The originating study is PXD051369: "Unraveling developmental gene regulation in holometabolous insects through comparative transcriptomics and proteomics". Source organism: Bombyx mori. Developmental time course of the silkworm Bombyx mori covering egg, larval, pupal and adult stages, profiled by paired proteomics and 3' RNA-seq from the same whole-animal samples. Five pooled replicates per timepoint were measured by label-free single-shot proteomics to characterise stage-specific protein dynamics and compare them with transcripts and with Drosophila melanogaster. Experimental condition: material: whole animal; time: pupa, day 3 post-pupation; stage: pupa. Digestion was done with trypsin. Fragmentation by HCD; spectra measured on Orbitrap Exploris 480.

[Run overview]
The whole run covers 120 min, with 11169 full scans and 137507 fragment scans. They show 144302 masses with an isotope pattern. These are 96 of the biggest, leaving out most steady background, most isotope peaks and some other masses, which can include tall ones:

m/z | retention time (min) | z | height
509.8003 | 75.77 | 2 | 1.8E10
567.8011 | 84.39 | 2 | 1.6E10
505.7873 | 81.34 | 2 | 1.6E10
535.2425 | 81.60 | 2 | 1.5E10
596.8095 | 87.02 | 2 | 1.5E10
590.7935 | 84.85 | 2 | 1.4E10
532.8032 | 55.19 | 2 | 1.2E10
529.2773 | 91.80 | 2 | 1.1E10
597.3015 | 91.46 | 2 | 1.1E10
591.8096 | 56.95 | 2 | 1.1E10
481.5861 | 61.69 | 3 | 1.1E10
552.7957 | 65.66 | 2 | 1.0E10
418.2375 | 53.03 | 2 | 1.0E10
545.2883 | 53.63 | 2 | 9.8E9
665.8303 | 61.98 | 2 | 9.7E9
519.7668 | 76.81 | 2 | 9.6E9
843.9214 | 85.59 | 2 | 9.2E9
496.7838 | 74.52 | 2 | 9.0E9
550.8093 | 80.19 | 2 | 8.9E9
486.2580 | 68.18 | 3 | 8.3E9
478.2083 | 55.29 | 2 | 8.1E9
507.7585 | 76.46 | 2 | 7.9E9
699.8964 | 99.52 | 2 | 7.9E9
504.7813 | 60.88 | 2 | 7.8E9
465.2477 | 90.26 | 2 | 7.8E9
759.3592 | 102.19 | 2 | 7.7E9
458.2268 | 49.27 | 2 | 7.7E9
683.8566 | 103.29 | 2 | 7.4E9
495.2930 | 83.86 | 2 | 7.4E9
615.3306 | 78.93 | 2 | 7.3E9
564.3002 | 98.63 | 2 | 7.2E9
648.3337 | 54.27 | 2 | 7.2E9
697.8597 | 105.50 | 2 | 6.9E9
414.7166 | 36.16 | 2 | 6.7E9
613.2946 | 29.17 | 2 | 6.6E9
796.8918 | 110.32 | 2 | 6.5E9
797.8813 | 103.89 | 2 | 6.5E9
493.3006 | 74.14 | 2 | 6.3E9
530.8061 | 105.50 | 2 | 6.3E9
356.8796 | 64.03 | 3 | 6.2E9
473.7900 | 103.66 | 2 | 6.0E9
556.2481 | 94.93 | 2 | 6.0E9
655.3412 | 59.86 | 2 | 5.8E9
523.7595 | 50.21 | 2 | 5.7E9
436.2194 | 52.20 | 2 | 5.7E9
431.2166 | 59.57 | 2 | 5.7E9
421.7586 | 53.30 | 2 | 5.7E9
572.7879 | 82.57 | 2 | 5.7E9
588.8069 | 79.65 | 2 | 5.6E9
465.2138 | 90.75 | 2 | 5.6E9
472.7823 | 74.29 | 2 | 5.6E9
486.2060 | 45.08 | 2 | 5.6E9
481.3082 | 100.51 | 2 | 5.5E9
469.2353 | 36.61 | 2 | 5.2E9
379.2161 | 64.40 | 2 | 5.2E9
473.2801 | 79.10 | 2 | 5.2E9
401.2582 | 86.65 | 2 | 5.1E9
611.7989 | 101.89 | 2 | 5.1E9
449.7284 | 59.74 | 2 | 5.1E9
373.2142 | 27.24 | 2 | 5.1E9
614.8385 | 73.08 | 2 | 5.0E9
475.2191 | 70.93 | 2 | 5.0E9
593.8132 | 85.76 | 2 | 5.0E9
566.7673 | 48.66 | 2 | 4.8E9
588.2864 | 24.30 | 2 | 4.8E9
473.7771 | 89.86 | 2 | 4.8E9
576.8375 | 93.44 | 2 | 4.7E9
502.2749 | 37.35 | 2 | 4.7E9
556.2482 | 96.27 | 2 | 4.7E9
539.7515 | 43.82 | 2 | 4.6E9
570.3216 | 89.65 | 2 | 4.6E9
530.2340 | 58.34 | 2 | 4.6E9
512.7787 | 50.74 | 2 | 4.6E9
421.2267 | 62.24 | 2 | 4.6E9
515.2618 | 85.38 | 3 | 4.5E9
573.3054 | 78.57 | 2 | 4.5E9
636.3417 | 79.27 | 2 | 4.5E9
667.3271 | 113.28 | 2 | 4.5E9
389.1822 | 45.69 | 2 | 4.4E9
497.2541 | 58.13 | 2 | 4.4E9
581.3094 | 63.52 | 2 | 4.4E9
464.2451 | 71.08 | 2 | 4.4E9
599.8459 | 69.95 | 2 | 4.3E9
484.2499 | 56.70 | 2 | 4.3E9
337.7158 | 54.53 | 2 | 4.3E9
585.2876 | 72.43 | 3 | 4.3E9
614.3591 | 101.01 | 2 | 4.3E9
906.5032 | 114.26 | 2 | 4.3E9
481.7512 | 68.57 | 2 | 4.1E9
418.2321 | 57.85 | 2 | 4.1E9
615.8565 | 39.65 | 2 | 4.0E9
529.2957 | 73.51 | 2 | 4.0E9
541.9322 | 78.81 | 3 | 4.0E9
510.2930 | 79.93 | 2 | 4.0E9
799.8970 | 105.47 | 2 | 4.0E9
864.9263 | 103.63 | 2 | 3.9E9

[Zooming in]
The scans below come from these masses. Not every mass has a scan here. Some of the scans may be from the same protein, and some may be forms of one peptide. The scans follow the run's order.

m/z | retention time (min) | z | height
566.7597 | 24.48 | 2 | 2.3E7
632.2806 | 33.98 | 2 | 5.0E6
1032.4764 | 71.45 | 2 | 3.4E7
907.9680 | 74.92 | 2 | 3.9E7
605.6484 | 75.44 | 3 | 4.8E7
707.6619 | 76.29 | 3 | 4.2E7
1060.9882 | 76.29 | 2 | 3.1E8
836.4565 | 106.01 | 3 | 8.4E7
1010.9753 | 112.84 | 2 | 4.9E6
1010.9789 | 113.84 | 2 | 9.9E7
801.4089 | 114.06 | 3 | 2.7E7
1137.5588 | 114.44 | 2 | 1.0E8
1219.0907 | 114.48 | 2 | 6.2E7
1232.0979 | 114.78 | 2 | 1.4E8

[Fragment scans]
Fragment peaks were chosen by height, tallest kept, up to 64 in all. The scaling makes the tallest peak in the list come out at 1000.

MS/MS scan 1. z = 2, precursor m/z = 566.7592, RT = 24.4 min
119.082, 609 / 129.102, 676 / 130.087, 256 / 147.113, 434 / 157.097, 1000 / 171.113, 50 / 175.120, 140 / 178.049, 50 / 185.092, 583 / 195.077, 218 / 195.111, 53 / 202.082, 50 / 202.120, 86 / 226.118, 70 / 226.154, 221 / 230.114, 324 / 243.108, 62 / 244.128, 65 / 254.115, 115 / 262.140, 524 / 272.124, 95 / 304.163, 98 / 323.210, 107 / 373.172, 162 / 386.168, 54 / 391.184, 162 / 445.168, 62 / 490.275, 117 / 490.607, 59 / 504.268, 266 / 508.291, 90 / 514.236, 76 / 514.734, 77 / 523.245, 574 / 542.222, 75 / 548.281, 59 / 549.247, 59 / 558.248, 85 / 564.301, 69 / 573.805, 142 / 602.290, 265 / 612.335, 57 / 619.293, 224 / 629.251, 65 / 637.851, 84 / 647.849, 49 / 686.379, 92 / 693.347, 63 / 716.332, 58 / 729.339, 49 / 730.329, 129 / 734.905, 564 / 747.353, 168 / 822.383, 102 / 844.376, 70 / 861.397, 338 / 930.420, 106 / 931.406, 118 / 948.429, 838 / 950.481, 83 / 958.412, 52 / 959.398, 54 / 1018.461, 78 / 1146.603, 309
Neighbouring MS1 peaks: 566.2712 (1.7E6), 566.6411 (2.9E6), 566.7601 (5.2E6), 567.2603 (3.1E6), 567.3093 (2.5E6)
First choice: SPSNQDLEDK [0.99]
Source protein: Low molecular mass lipoprotein PBMHP-12 (P09335)
Peak assignments: y1-H2O (129.102), y1-NH3 (130.087), y1 (147.113), a2 (157.097), b2 (185.092), internal-SN (202.082), internal-NQ (243.108), a3 (244.128), b3-H2O (254.115), y2 (262.140), b3 (272.124), y3-H2O (373.172), b4 (386.168), y3 (391.184), internal-SNQD (445.168), y4 (504.268), y9-H2O^2+ (514.236), y9-NH3^2+ (514.734), y9^2+ (523.245), internal-PSNQD (542.222), prec-NH3^2+ (558.248), y5 (619.293), b6 (629.251), y6-H2O (729.339), y6-NH3 (730.329), y6 (747.353), y7-NH3 (844.376), y7 (861.397), y8-H2O (930.420), y8-NH3 (931.406), y8 (948.429)

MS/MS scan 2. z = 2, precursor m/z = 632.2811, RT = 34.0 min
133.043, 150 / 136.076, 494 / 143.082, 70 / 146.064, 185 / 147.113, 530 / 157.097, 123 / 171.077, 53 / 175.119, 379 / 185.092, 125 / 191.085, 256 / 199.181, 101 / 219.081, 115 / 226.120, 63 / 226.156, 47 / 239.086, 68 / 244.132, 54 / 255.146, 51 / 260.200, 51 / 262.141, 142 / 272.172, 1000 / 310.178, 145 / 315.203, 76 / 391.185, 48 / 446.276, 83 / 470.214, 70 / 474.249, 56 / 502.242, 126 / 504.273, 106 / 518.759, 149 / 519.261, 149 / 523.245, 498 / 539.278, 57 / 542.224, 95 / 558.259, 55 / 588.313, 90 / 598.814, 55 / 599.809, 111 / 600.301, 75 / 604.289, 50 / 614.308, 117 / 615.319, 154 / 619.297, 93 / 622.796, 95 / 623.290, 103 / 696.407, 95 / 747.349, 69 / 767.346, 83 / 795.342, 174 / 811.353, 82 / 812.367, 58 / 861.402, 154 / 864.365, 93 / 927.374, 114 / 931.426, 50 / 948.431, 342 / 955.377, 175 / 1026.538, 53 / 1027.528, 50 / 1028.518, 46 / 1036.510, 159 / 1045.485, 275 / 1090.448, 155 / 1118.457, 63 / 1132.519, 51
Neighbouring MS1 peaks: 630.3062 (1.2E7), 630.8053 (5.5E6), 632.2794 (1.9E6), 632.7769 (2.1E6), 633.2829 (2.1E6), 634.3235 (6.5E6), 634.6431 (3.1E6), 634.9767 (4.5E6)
Against scan 1, this peptide measures about 131.04 Da heavier. Recurring here: scan 1's y2, y3, y4, y5, y6, y7, y8 and y9^2+.
First choice: MSPSNQDLEDK [0.99]
Source protein: Low molecular mass lipoprotein PBMHP-12 (P09335)
Peak assignments: y1 (147.113), a2 (191.085), b2 (219.081), y2-H2O (244.132), y2 (262.141), y3 (391.185), y4 (504.273), y9^2+ (523.245), internal-PSNQD (542.224), y5 (619.297), y6 (747.349), y7 (861.402), y8 (948.431), y9 (1045.485), y10 (1132.519)

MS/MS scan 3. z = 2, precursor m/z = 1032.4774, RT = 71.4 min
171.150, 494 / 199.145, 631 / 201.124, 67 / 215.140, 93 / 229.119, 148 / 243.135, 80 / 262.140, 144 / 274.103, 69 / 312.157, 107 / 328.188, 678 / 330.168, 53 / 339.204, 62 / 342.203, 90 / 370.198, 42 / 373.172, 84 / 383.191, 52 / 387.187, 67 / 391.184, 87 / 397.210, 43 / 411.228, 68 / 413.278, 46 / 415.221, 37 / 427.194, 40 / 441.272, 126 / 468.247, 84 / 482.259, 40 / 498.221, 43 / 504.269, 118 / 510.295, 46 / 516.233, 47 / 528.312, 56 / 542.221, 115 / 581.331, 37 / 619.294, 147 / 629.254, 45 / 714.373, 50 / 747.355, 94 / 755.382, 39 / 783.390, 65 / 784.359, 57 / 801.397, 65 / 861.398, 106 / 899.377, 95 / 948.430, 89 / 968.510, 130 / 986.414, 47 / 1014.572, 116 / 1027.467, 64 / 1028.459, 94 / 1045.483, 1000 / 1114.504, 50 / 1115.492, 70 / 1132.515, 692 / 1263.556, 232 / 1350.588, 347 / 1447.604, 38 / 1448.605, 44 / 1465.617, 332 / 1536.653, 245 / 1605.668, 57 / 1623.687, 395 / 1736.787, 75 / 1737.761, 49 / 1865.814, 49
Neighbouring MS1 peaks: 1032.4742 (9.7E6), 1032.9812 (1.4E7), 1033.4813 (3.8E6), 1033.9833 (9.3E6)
Relative to scan 2, the neutral mass is about 800.39 Da heavier. Recurring here: scan 2's y3, y4, y5, y6, y7, y8, y9 and y10.
First choice: VVELSADSMSPSNQDLEDK [0.99]
Source protein: Low molecular mass lipoprotein PBMHP-12 (P09335)
Peak assignments: a2 (171.150), b2 (199.145), internal-LS (201.124), internal-EL-CO (215.140), internal-VE (229.119), internal-EL (243.135), y2 (262.140), internal-SAD (274.103), internal-ELS-H2O (312.157), b3 (328.188), internal-ELS (330.168), internal-VEL (342.203), y3-H2O (373.172), internal-LSAD (387.187), y3 (391.184), a4 (413.278), internal-PSNQ (427.194), b4 (441.272), y4 (504.269), b5-H2O (510.295), internal-PSNQD (542.221), b6-H2O (581.331), y5 (619.294), b7 (714.373), y6 (747.355), b8-H2O (783.390), b8 (801.397), y7 (861.398), y8 (948.430), y9-H2O (1027.467), y9-NH3 (1028.459), y9 (1045.483), y10-H2O (1114.504), y10-NH3 (1115.492), y10 (1132.515), y11 (1263.556), y12 (1350.588), y13-H2O (1447.604), y13-H2O iso1 (1448.605), y13 (1465.617), y14 (1536.653), y15-H2O (1605.668), y15 (1623.687), y17 (1865.814)

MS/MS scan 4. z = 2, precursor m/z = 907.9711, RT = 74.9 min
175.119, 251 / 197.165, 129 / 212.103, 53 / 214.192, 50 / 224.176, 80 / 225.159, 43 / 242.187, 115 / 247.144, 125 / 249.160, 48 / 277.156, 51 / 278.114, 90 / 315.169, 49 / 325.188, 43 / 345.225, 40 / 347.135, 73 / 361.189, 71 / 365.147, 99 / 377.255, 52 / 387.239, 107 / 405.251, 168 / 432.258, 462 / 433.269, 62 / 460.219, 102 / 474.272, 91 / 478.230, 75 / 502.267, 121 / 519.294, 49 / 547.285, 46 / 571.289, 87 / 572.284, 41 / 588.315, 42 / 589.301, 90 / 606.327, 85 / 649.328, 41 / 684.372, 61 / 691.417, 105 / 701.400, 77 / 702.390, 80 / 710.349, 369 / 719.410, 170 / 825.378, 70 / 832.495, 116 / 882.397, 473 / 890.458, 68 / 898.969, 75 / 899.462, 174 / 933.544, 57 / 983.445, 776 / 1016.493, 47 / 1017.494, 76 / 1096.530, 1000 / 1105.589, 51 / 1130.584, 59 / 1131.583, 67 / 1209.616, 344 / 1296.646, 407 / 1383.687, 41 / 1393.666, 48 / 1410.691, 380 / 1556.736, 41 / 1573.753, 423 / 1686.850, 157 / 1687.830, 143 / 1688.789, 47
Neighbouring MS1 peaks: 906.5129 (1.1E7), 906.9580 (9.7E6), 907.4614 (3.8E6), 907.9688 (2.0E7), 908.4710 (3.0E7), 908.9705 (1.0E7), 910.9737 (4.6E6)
First choice: KLYNSILTGDYDSAVR [0.99]
Source protein: Low molecular mass lipoprotein PBMHP-12 (P09335) (or a close relative)
Peak assignments: y1 (175.119), a2 (214.192), b2-H2O (224.176), b2-NH3 (225.159), b2 (242.187), internal-LY-CO (249.160), internal-LY (277.156), internal-YN (278.114), internal-NSI (315.169), y3 (345.225), internal-YNS-H2O (347.135), internal-YNS (365.147), a3 (377.255), b3-H2O (387.239), b3 (405.251), y4 (432.258), internal-LYNS (478.230), b4-NH3 (502.267), b4 (519.294), y5 (547.285), b5-H2O (588.315), b5-NH3 (589.301), b5 (606.327), a6 (691.417), b6-H2O (701.400), b6-NH3 (702.390), y6 (710.349), b6 (719.410), y7 (825.378), b7 (832.495), y8 (882.397), prec-H2O^2+ (898.969), prec-NH3^2+ (899.462), b8 (933.544), y9 (983.445), y10 (1096.530), b10 (1105.589), y11 (1209.616), y12 (1296.646), b12 (1383.687), y13-NH3 (1393.666), y13 (1410.691), y14-NH3 (1556.736), y14 (1573.753), y15 (1686.850)

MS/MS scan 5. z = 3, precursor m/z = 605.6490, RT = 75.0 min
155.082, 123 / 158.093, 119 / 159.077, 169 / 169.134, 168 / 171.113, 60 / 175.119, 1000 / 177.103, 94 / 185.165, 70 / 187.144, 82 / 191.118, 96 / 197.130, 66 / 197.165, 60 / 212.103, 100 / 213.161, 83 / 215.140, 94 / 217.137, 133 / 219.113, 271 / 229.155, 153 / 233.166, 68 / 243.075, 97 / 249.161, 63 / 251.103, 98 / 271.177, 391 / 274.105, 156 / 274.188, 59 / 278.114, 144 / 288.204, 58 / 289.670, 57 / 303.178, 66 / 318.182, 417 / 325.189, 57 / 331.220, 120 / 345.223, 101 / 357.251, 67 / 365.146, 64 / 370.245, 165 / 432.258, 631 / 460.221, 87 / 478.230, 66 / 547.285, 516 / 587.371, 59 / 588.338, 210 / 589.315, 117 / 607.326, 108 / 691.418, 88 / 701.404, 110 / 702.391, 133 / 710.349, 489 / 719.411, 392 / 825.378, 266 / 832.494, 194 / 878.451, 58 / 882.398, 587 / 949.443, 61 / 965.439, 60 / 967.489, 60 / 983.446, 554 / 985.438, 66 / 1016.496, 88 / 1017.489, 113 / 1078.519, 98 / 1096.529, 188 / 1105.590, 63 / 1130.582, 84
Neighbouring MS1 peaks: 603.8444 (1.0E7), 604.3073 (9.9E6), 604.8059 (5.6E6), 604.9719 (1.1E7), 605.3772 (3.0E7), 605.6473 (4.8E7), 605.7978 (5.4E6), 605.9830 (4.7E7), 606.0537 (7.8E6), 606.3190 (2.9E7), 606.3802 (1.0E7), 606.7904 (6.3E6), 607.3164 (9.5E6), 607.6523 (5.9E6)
The same neutral mass as scan 4, in a different charge state and at about the same time. The peaks in common include that scan's y3, y4, y5, y6, y7, y8, y9 and y10.
First choice: KLYNSILTGDYDSAVR [0.99]
Source protein: Low molecular mass lipoprotein PBMHP-12 (P09335) (or a close relative)
Peak assignments: y1-NH3 (158.093), internal-TG (159.077), internal-AV (171.113), y1 (175.119), internal-LT-CO (187.144), internal-LT-H2O (197.130), internal-LT (215.140), internal-TGD (274.105), y2 (274.188), internal-YN (278.114), y3 (345.223), internal-YNS (365.146), y4 (432.258), internal-LYNS (478.230), y5 (547.285), a6 (691.418), b6-H2O (701.404), y6 (710.349), b6 (719.411), y7 (825.378), b7 (832.494), y8 (882.398), y9-H2O (965.439), y9 (983.446), y10-H2O (1078.519), y10 (1096.529), b10 (1105.590)

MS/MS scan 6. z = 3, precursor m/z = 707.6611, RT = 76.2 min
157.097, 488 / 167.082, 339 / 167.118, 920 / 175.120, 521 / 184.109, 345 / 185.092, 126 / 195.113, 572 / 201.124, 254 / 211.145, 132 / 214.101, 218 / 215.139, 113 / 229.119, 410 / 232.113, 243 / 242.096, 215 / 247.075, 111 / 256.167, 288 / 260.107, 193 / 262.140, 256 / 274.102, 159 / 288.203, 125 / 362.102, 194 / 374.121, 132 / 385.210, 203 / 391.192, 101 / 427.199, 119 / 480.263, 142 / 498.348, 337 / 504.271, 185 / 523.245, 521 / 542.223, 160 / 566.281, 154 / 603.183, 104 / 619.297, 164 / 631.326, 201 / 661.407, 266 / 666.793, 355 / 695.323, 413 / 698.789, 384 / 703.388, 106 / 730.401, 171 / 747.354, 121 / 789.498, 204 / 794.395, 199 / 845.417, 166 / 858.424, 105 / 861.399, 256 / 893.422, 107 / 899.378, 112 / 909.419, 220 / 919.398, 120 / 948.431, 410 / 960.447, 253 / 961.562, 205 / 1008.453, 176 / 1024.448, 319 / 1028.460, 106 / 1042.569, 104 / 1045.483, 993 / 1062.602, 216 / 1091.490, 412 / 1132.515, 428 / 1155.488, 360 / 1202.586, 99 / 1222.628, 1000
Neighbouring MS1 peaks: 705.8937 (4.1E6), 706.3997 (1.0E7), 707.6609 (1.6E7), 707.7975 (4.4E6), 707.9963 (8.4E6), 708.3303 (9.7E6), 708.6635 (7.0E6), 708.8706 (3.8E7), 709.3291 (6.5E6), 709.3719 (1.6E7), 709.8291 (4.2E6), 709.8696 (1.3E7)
Relative to scan 3, this peptide measures about 57.02 Da heavier. Recurring here: scan 3's y2, y4, y5, y6, y7, y8, y9 and y10. Shifted by that mass: scan 3's b2 to 256.167 (b3 here), b3 to 385.210 (b4 here), b8 to 858.424 (b9 here).
First choice: GVVELSADSMSPSNQDLEDK [0.99]
Source protein: Low molecular mass lipoprotein PBMHP-12 (P09335)
Peak assignments: b2 (157.097), b3 (256.167), y2 (262.140), b4 (385.210), y4 (504.271), y9^2+ (523.245), internal-PSNQD (542.223), y5 (619.297), y12-H2O^2+ (666.793), y6 (747.354), b9 (858.424), y7 (861.399), y8 (948.431), y9-NH3 (1028.460), y9 (1045.483), y10 (1132.515)

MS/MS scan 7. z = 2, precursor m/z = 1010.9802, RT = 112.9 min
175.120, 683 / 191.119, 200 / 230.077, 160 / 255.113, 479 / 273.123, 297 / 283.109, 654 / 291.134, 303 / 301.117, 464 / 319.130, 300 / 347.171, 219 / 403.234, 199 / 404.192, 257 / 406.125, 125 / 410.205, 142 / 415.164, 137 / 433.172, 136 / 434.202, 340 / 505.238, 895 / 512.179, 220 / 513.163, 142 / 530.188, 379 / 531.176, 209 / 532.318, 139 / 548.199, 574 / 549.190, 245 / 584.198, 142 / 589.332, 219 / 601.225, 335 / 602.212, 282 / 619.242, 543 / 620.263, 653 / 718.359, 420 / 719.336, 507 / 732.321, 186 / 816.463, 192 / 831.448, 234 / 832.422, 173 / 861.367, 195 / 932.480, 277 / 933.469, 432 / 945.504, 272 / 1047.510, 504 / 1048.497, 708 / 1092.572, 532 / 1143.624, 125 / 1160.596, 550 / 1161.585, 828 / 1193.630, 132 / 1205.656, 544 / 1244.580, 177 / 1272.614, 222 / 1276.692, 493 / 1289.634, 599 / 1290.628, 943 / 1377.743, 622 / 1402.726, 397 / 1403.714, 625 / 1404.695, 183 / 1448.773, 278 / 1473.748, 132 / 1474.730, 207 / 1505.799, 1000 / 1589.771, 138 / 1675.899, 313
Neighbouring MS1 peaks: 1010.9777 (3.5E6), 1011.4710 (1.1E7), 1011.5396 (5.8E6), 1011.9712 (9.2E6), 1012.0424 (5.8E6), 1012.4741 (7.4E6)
First choice: [Acetyl]-EFNDALELDTIVNASGDR [0.65]
Source protein: a variant or close relative of Low molecular mass lipoprotein PBMHP-12 (P09335), if the peptide is right
Peak assignments: y1 (175.120), internal-ND (230.077), y2-NH3 (273.123), a2 (291.134), b2-H2O (301.117), b2 (319.130), y3 (347.171), b3-H2O (415.164), b3 (433.172), y4 (434.202), y5 (505.238), b4-H2O (530.188), b4-NH3 (531.176), b4 (548.199), b5-H2O (601.225), b5-NH3 (602.212), b5 (619.242), y7 (718.359), b6 (732.321), y8 (831.448), b7 (861.367), y9 (932.480), y10 (1047.510), y11 (1160.596), y12-NH3 (1272.614), y12 (1289.634), y12 iso1 (1290.628), y13 (1402.726), y14 (1473.748)

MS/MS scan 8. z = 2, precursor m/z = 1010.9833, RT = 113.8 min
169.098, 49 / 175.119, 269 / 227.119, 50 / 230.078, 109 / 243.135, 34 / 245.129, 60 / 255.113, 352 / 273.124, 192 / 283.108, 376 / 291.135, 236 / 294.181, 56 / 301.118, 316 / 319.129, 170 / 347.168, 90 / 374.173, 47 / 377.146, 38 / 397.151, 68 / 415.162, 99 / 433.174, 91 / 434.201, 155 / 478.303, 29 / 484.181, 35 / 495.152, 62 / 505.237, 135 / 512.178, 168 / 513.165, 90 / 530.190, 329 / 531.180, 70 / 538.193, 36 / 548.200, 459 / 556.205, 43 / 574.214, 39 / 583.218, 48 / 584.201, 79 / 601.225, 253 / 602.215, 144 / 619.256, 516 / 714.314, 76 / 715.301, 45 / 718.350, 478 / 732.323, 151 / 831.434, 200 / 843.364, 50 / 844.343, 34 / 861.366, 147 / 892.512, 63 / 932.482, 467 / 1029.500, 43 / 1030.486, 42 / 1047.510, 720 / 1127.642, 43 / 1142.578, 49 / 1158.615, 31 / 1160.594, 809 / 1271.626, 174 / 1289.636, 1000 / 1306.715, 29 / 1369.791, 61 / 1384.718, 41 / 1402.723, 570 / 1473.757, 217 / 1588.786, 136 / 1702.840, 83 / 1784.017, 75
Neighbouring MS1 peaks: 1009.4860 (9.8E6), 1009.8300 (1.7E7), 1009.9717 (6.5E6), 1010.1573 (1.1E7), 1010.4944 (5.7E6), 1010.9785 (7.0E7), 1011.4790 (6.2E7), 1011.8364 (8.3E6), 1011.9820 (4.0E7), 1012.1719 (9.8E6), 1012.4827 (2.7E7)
First choice: [Acetyl]-EFNDALELDTIVNASGDR [0.30]
Source protein: a variant or close relative of Low molecular mass lipoprotein PBMHP-12 (P09335), if the peptide is right
Peak assignments: y1 (175.119), internal-ND (230.078), internal-LE (243.135), y2-NH3 (273.124), a2 (291.135), b2-H2O (301.118), b2 (319.129), y3 (347.168), internal-FND (377.146), b3-H2O (415.162), b3 (433.174), y4 (434.201), y5 (505.237), b4-H2O (530.190), b4 (548.200), b5-H2O (601.225), b5-NH3 (602.215), b6-H2O (714.314), b6-NH3 (715.301), y7 (718.350), b6 (732.323), y8 (831.434), b7-NH3 (844.343), b7 (861.366), y9 (932.482), y10-H2O (1029.500), y10-NH3 (1030.486), y10 (1047.510), y11-H2O (1142.578), y11 (1160.594), y12-H2O (1271.626), y12 (1289.636), y13-H2O (1384.718), y13 (1402.723), y14 (1473.757), y15 (1588.786), y16 (1702.840)

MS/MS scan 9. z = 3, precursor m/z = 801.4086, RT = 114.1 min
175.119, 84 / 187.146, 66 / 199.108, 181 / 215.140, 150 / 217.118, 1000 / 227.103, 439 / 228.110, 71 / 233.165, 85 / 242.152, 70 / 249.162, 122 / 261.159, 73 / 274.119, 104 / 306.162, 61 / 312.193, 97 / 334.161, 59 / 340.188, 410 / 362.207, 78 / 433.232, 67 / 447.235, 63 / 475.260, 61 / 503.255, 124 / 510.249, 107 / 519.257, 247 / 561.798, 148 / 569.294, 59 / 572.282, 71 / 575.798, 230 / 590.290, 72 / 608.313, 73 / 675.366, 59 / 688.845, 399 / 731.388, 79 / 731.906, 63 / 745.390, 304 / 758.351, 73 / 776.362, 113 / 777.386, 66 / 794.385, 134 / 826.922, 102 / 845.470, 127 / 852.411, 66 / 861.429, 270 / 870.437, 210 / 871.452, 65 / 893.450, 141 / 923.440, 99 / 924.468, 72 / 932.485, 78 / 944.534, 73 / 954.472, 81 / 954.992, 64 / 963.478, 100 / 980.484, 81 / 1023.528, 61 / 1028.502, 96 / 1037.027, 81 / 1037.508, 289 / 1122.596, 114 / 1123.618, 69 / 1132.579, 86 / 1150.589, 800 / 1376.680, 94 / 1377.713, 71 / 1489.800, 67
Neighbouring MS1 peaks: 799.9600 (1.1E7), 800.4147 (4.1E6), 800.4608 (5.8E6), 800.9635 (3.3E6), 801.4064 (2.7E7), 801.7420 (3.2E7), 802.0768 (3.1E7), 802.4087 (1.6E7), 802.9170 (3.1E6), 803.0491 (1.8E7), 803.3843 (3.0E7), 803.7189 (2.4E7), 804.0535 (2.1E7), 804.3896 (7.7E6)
First choice: KAVGHDGEVSGLPEIYSWFITP [0.99]
Source protein: a variant or close relative of Low molecular mass lipoprotein PBMHP-12 (P09335)
Peak assignments: internal-IT-CO (187.146), y2-H2O (199.108), internal-IT (215.140), y2 (217.118), internal-PE (227.103), internal-FI-CO (233.165), internal-FI (261.159), internal-SW (274.119), y3-H2O (312.193), internal-LPE (340.188), internal-FIT (362.207), b9^2+ (447.235), internal-PEIY (503.255), b11-H2O^2+ (510.249), b11^2+ (519.257), b12^2+ (575.798), b6 (608.313), b14^2+ (688.845), b15^2+ (745.390), b8-H2O (776.362), b8 (794.385), b16^2+ (826.922), b17-H2O^2+ (861.429), b17^2+ (870.437), b9 (893.450), b18-H2O^2+ (954.472), b18^2+ (963.478), b10 (980.484), b19-NH3^2+ (1028.502), b11 (1037.508), a12 (1122.596), b12-H2O (1132.579), b12 (1150.589), b14 (1376.680)

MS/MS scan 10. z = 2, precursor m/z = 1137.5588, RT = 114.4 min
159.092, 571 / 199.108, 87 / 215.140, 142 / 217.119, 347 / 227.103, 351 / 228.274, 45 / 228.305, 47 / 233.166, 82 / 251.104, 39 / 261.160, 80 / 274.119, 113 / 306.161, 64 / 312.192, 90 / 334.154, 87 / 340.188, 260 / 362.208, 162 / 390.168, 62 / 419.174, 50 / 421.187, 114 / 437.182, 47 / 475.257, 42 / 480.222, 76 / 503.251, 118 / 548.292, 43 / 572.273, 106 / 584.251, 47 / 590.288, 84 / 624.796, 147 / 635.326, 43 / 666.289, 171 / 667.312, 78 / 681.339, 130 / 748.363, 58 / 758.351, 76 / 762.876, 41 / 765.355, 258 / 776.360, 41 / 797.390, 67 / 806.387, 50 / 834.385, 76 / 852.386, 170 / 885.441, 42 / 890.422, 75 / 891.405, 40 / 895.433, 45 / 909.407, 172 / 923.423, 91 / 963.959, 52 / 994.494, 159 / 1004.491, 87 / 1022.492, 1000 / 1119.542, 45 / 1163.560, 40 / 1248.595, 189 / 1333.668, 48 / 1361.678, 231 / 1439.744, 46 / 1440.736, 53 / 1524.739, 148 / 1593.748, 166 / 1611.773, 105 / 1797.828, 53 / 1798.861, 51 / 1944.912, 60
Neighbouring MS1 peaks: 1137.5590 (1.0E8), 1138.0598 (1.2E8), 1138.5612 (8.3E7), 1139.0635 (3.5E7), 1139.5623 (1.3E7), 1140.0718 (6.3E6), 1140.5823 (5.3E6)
Against scan 9, the neutral mass is about 128.10 Da lighter. The peaks in common include scan 9's y2. Moved by the same mass: that scan's b6 to 480.222 (b5 here), b8 to 666.289 (b7 here), b9 to 765.355 (b8 here), b10 to 852.386 (b9 here), b11 to 909.407 (b10 here).
First choice: AVGHDGEVSGLPEIYSWFITP [0.99]
Source protein: a variant or close relative of Low molecular mass lipoprotein PBMHP-12 (P09335)
Peak assignments: immonium W (159.092), y2-H2O (199.108), internal-IT (215.140), y2 (217.119), internal-PE (227.103), internal-FI-CO (233.166), internal-YS (251.104), internal-FI (261.160), internal-SW (274.119), internal-WF-CO (306.161), y3-H2O (312.192), internal-WF (334.154), internal-LPE (340.188), internal-FIT (362.208), internal-YSW-H2O (419.174), internal-SWF (421.187), internal-YSW (437.182), b5 (480.222), internal-PEIY (503.251), internal-WFIT (548.292), internal-YSWF (584.251), internal-PEIYS (590.288), b13^2+ (624.796), b7 (666.289), b14^2+ (681.339), b15^2+ (762.876), b8 (765.355), internal-PEIYSW (776.360), b16-H2O^2+ (797.390), b16^2+ (806.387), b9-H2O (834.385), b9 (852.386), b17-H2O^2+ (890.422), b10-H2O (891.405), y7-H2O (895.433), b10 (909.407), b18-H2O^2+ (963.959), a11 (994.494), b11-H2O (1004.491), b11 (1022.492), b12 (1119.542), b13 (1248.595), a14 (1333.668), b14 (1361.678), b15 (1524.739), b16-H2O (1593.748), b16 (1611.773), b17 (1797.828), b18 (1944.912)

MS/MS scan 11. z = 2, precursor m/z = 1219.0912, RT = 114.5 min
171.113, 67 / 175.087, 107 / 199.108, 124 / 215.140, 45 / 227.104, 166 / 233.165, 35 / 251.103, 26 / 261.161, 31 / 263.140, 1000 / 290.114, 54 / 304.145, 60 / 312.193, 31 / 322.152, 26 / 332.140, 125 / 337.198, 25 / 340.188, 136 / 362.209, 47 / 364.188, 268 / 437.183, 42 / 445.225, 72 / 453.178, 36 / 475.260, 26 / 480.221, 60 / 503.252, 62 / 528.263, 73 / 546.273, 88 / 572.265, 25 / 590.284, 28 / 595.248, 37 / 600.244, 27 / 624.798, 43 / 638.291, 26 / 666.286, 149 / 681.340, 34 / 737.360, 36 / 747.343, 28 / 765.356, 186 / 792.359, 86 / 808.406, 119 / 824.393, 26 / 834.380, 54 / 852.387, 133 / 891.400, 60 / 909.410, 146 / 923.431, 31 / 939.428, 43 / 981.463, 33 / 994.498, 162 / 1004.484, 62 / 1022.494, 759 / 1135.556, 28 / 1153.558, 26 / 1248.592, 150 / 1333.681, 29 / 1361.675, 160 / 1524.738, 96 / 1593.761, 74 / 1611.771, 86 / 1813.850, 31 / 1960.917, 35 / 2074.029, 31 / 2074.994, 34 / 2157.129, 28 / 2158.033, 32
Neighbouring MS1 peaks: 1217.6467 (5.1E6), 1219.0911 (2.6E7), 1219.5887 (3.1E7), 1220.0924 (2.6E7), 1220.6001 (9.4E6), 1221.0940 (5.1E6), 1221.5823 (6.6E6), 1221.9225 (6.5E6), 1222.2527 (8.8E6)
Against scan 10, the neutral mass is about 163.06 Da heavier. Recurring here: scan 10's b10, b11, b13, b13^2+, b14, b14^2+, b15 and b16. Moved by the same mass: scan 10's b17 to 1960.917 (b18 here).
First choice: AVGHDGEVSGLPEIYSW[Oxidation]FITPF [0.90]
Source protein: a variant or close relative of Low molecular mass lipoprotein PBMHP-12 (P09335)
Peak assignments: b2 (171.113), internal-TP (199.108), internal-IT (215.140), internal-PE (227.104), internal-FI-CO (233.165), internal-YS (251.103), internal-FI (261.161), y2 (263.140), internal-SW[Oxidation] (290.114), internal-ITP (312.193), internal-LPE (340.188), internal-FIT (362.209), y3 (364.188), internal-SW[Oxidation]F (437.183), internal-YSW[Oxidation] (453.178), b5 (480.221), internal-PEIY (503.252), internal-PEIYS (590.284), internal-YSW[Oxidation]F (600.244), b13^2+ (624.798), a7 (638.291), b7 (666.286), b14^2+ (681.340), a8 (737.360), b8-H2O (747.343), b8 (765.356), internal-PEIYSW[Oxidation] (792.359), y6-H2O (808.406), a9 (824.393), b9-H2O (834.380), b9 (852.387), b10-H2O (891.400), b10 (909.410), a11 (994.498), b11-H2O (1004.484), b11 (1022.494), b13 (1248.592), a14 (1333.681), b14 (1361.675), b15 (1524.738), b16-H2O (1593.761), b16 (1611.771), b17 (1813.850), b18 (1960.917)

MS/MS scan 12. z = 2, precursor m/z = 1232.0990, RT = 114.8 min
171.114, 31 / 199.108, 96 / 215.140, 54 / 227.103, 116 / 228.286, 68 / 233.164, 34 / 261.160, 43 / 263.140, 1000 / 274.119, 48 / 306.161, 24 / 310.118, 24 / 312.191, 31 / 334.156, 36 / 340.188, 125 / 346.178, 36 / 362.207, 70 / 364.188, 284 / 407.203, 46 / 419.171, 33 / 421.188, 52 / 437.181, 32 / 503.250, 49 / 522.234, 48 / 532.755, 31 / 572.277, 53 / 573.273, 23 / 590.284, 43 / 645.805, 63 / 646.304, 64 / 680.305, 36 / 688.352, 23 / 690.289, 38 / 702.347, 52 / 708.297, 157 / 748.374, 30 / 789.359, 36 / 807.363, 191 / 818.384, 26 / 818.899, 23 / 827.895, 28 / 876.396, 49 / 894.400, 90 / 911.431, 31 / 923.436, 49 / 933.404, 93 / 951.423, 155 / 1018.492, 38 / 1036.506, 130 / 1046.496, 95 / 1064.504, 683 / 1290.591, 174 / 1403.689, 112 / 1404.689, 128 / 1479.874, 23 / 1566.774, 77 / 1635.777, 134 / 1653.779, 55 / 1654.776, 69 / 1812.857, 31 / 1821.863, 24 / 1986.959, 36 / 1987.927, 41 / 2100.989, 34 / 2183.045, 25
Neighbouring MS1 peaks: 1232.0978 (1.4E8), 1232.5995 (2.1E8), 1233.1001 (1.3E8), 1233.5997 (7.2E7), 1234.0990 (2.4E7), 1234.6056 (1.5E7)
Compared with scan 11, the neutral mass is about 26.02 Da heavier. Recurring here: scan 11's y2 and y3. Moved by the same mass: that scan's b18 to 1986.959.
First choice: [Acetyl]-AVGHDGEVSGLPEIYSWFITPF [0.50]
Source protein: a variant or close relative of Low molecular mass lipoprotein PBMHP-12 (P09335), if the peptide is right
Peak assignments: internal-GL (171.114), internal-TP (199.108), internal-IT (215.140), internal-PE (227.103), internal-FI-CO (233.164), internal-FI (261.160), y2 (263.140), internal-SW (274.119), internal-WF-CO (306.161), internal-GHD (310.118), internal-ITP (312.191), internal-WF (334.156), internal-LPE (340.188), y3-H2O (346.178), internal-FIT (362.207), y3 (364.188), b4 (407.203), internal-YSW-H2O (419.171), internal-SWF (421.188), internal-YSW (437.181), internal-PEIY (503.250), b5 (522.234), b11^2+ (532.755), b12-H2O^2+ (572.277), internal-PEIYS (590.284), b13^2+ (645.805), b13^2+ iso1 (646.304), a7 (680.305), b7-H2O (690.289), b14^2+ (702.347), b7 (708.297), b8-H2O (789.359), b8 (807.363), b16-H2O^2+ (818.384), b9-H2O (876.396), b9 (894.400), b17-H2O^2+ (911.431), b10-H2O (933.404), b10 (951.423), a11 (1036.506), b11-H2O (1046.496), b11 (1064.504), b13 (1290.591), b14 (1403.689), b14 iso1 (1404.689), b15 (1566.774), b16-H2O (1635.777), b16 (1653.779), b16 iso1 (1654.776), b17-H2O (1821.863), b18 (1986.959), b20-H2O (2183.045)

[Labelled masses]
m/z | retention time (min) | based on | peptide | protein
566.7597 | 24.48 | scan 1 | SPSNQDLEDK | Low molecular mass lipoprotein PBMHP-12 (P09335)
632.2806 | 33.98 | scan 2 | MSPSNQDLEDK | Low molecular mass lipoprotein PBMHP-12 (P09335)
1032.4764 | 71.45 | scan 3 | VVELSADSMSPSNQDLEDK | Low molecular mass lipoprotein PBMHP-12 (P09335)
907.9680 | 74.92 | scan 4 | KLYNSILTGDYDSAVR | Low molecular mass lipoprotein PBMHP-12 (P09335) (or a close relative)
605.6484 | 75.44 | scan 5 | KLYNSILTGDYDSAVR | Low molecular mass lipoprotein PBMHP-12 (P09335) (or a close relative)
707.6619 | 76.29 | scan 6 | GVVELSADSMSPSNQDLEDK | Low molecular mass lipoprotein PBMHP-12 (P09335)
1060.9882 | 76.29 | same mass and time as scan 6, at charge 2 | GVVELSADSMSPSNQDLEDK | Low molecular mass lipoprotein PBMHP-12 (P09335)
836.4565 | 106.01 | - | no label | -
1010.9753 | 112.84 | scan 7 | [Acetyl]-EFNDALELDTIVNASGDR (uncertain) | a variant or close relative of Low molecular mass lipoprotein PBMHP-12 (P09335), if the peptide is right
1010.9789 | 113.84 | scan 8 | [Acetyl]-EFNDALELDTIVNASGDR (only a guess) | a variant or close relative of Low molecular mass lipoprotein PBMHP-12 (P09335), if the peptide is right
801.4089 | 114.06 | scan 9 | KAVGHDGEVSGLPEIYSWFITP | a variant or close relative of Low molecular mass lipoprotein PBMHP-12 (P09335)
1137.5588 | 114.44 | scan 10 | AVGHDGEVSGLPEIYSWFITP | a variant or close relative of Low molecular mass lipoprotein PBMHP-12 (P09335)
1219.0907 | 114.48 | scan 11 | AVGHDGEVSGLPEIYSW[Oxidation]FITPF | a variant or close relative of Low molecular mass lipoprotein PBMHP-12 (P09335)
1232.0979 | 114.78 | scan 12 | [Acetyl]-AVGHDGEVSGLPEIYSWFITPF (uncertain) | a variant or close relative of Low molecular mass lipoprotein PBMHP-12 (P09335), if the peptide is right

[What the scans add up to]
- Scans 1, 2, 3, 4, 5, 6, 9, 10 and 11: 8 peptides of Low molecular mass lipoprotein PBMHP-12 (P09335) or of its close relatives. Scans 7, 8 and 12 may belong here too.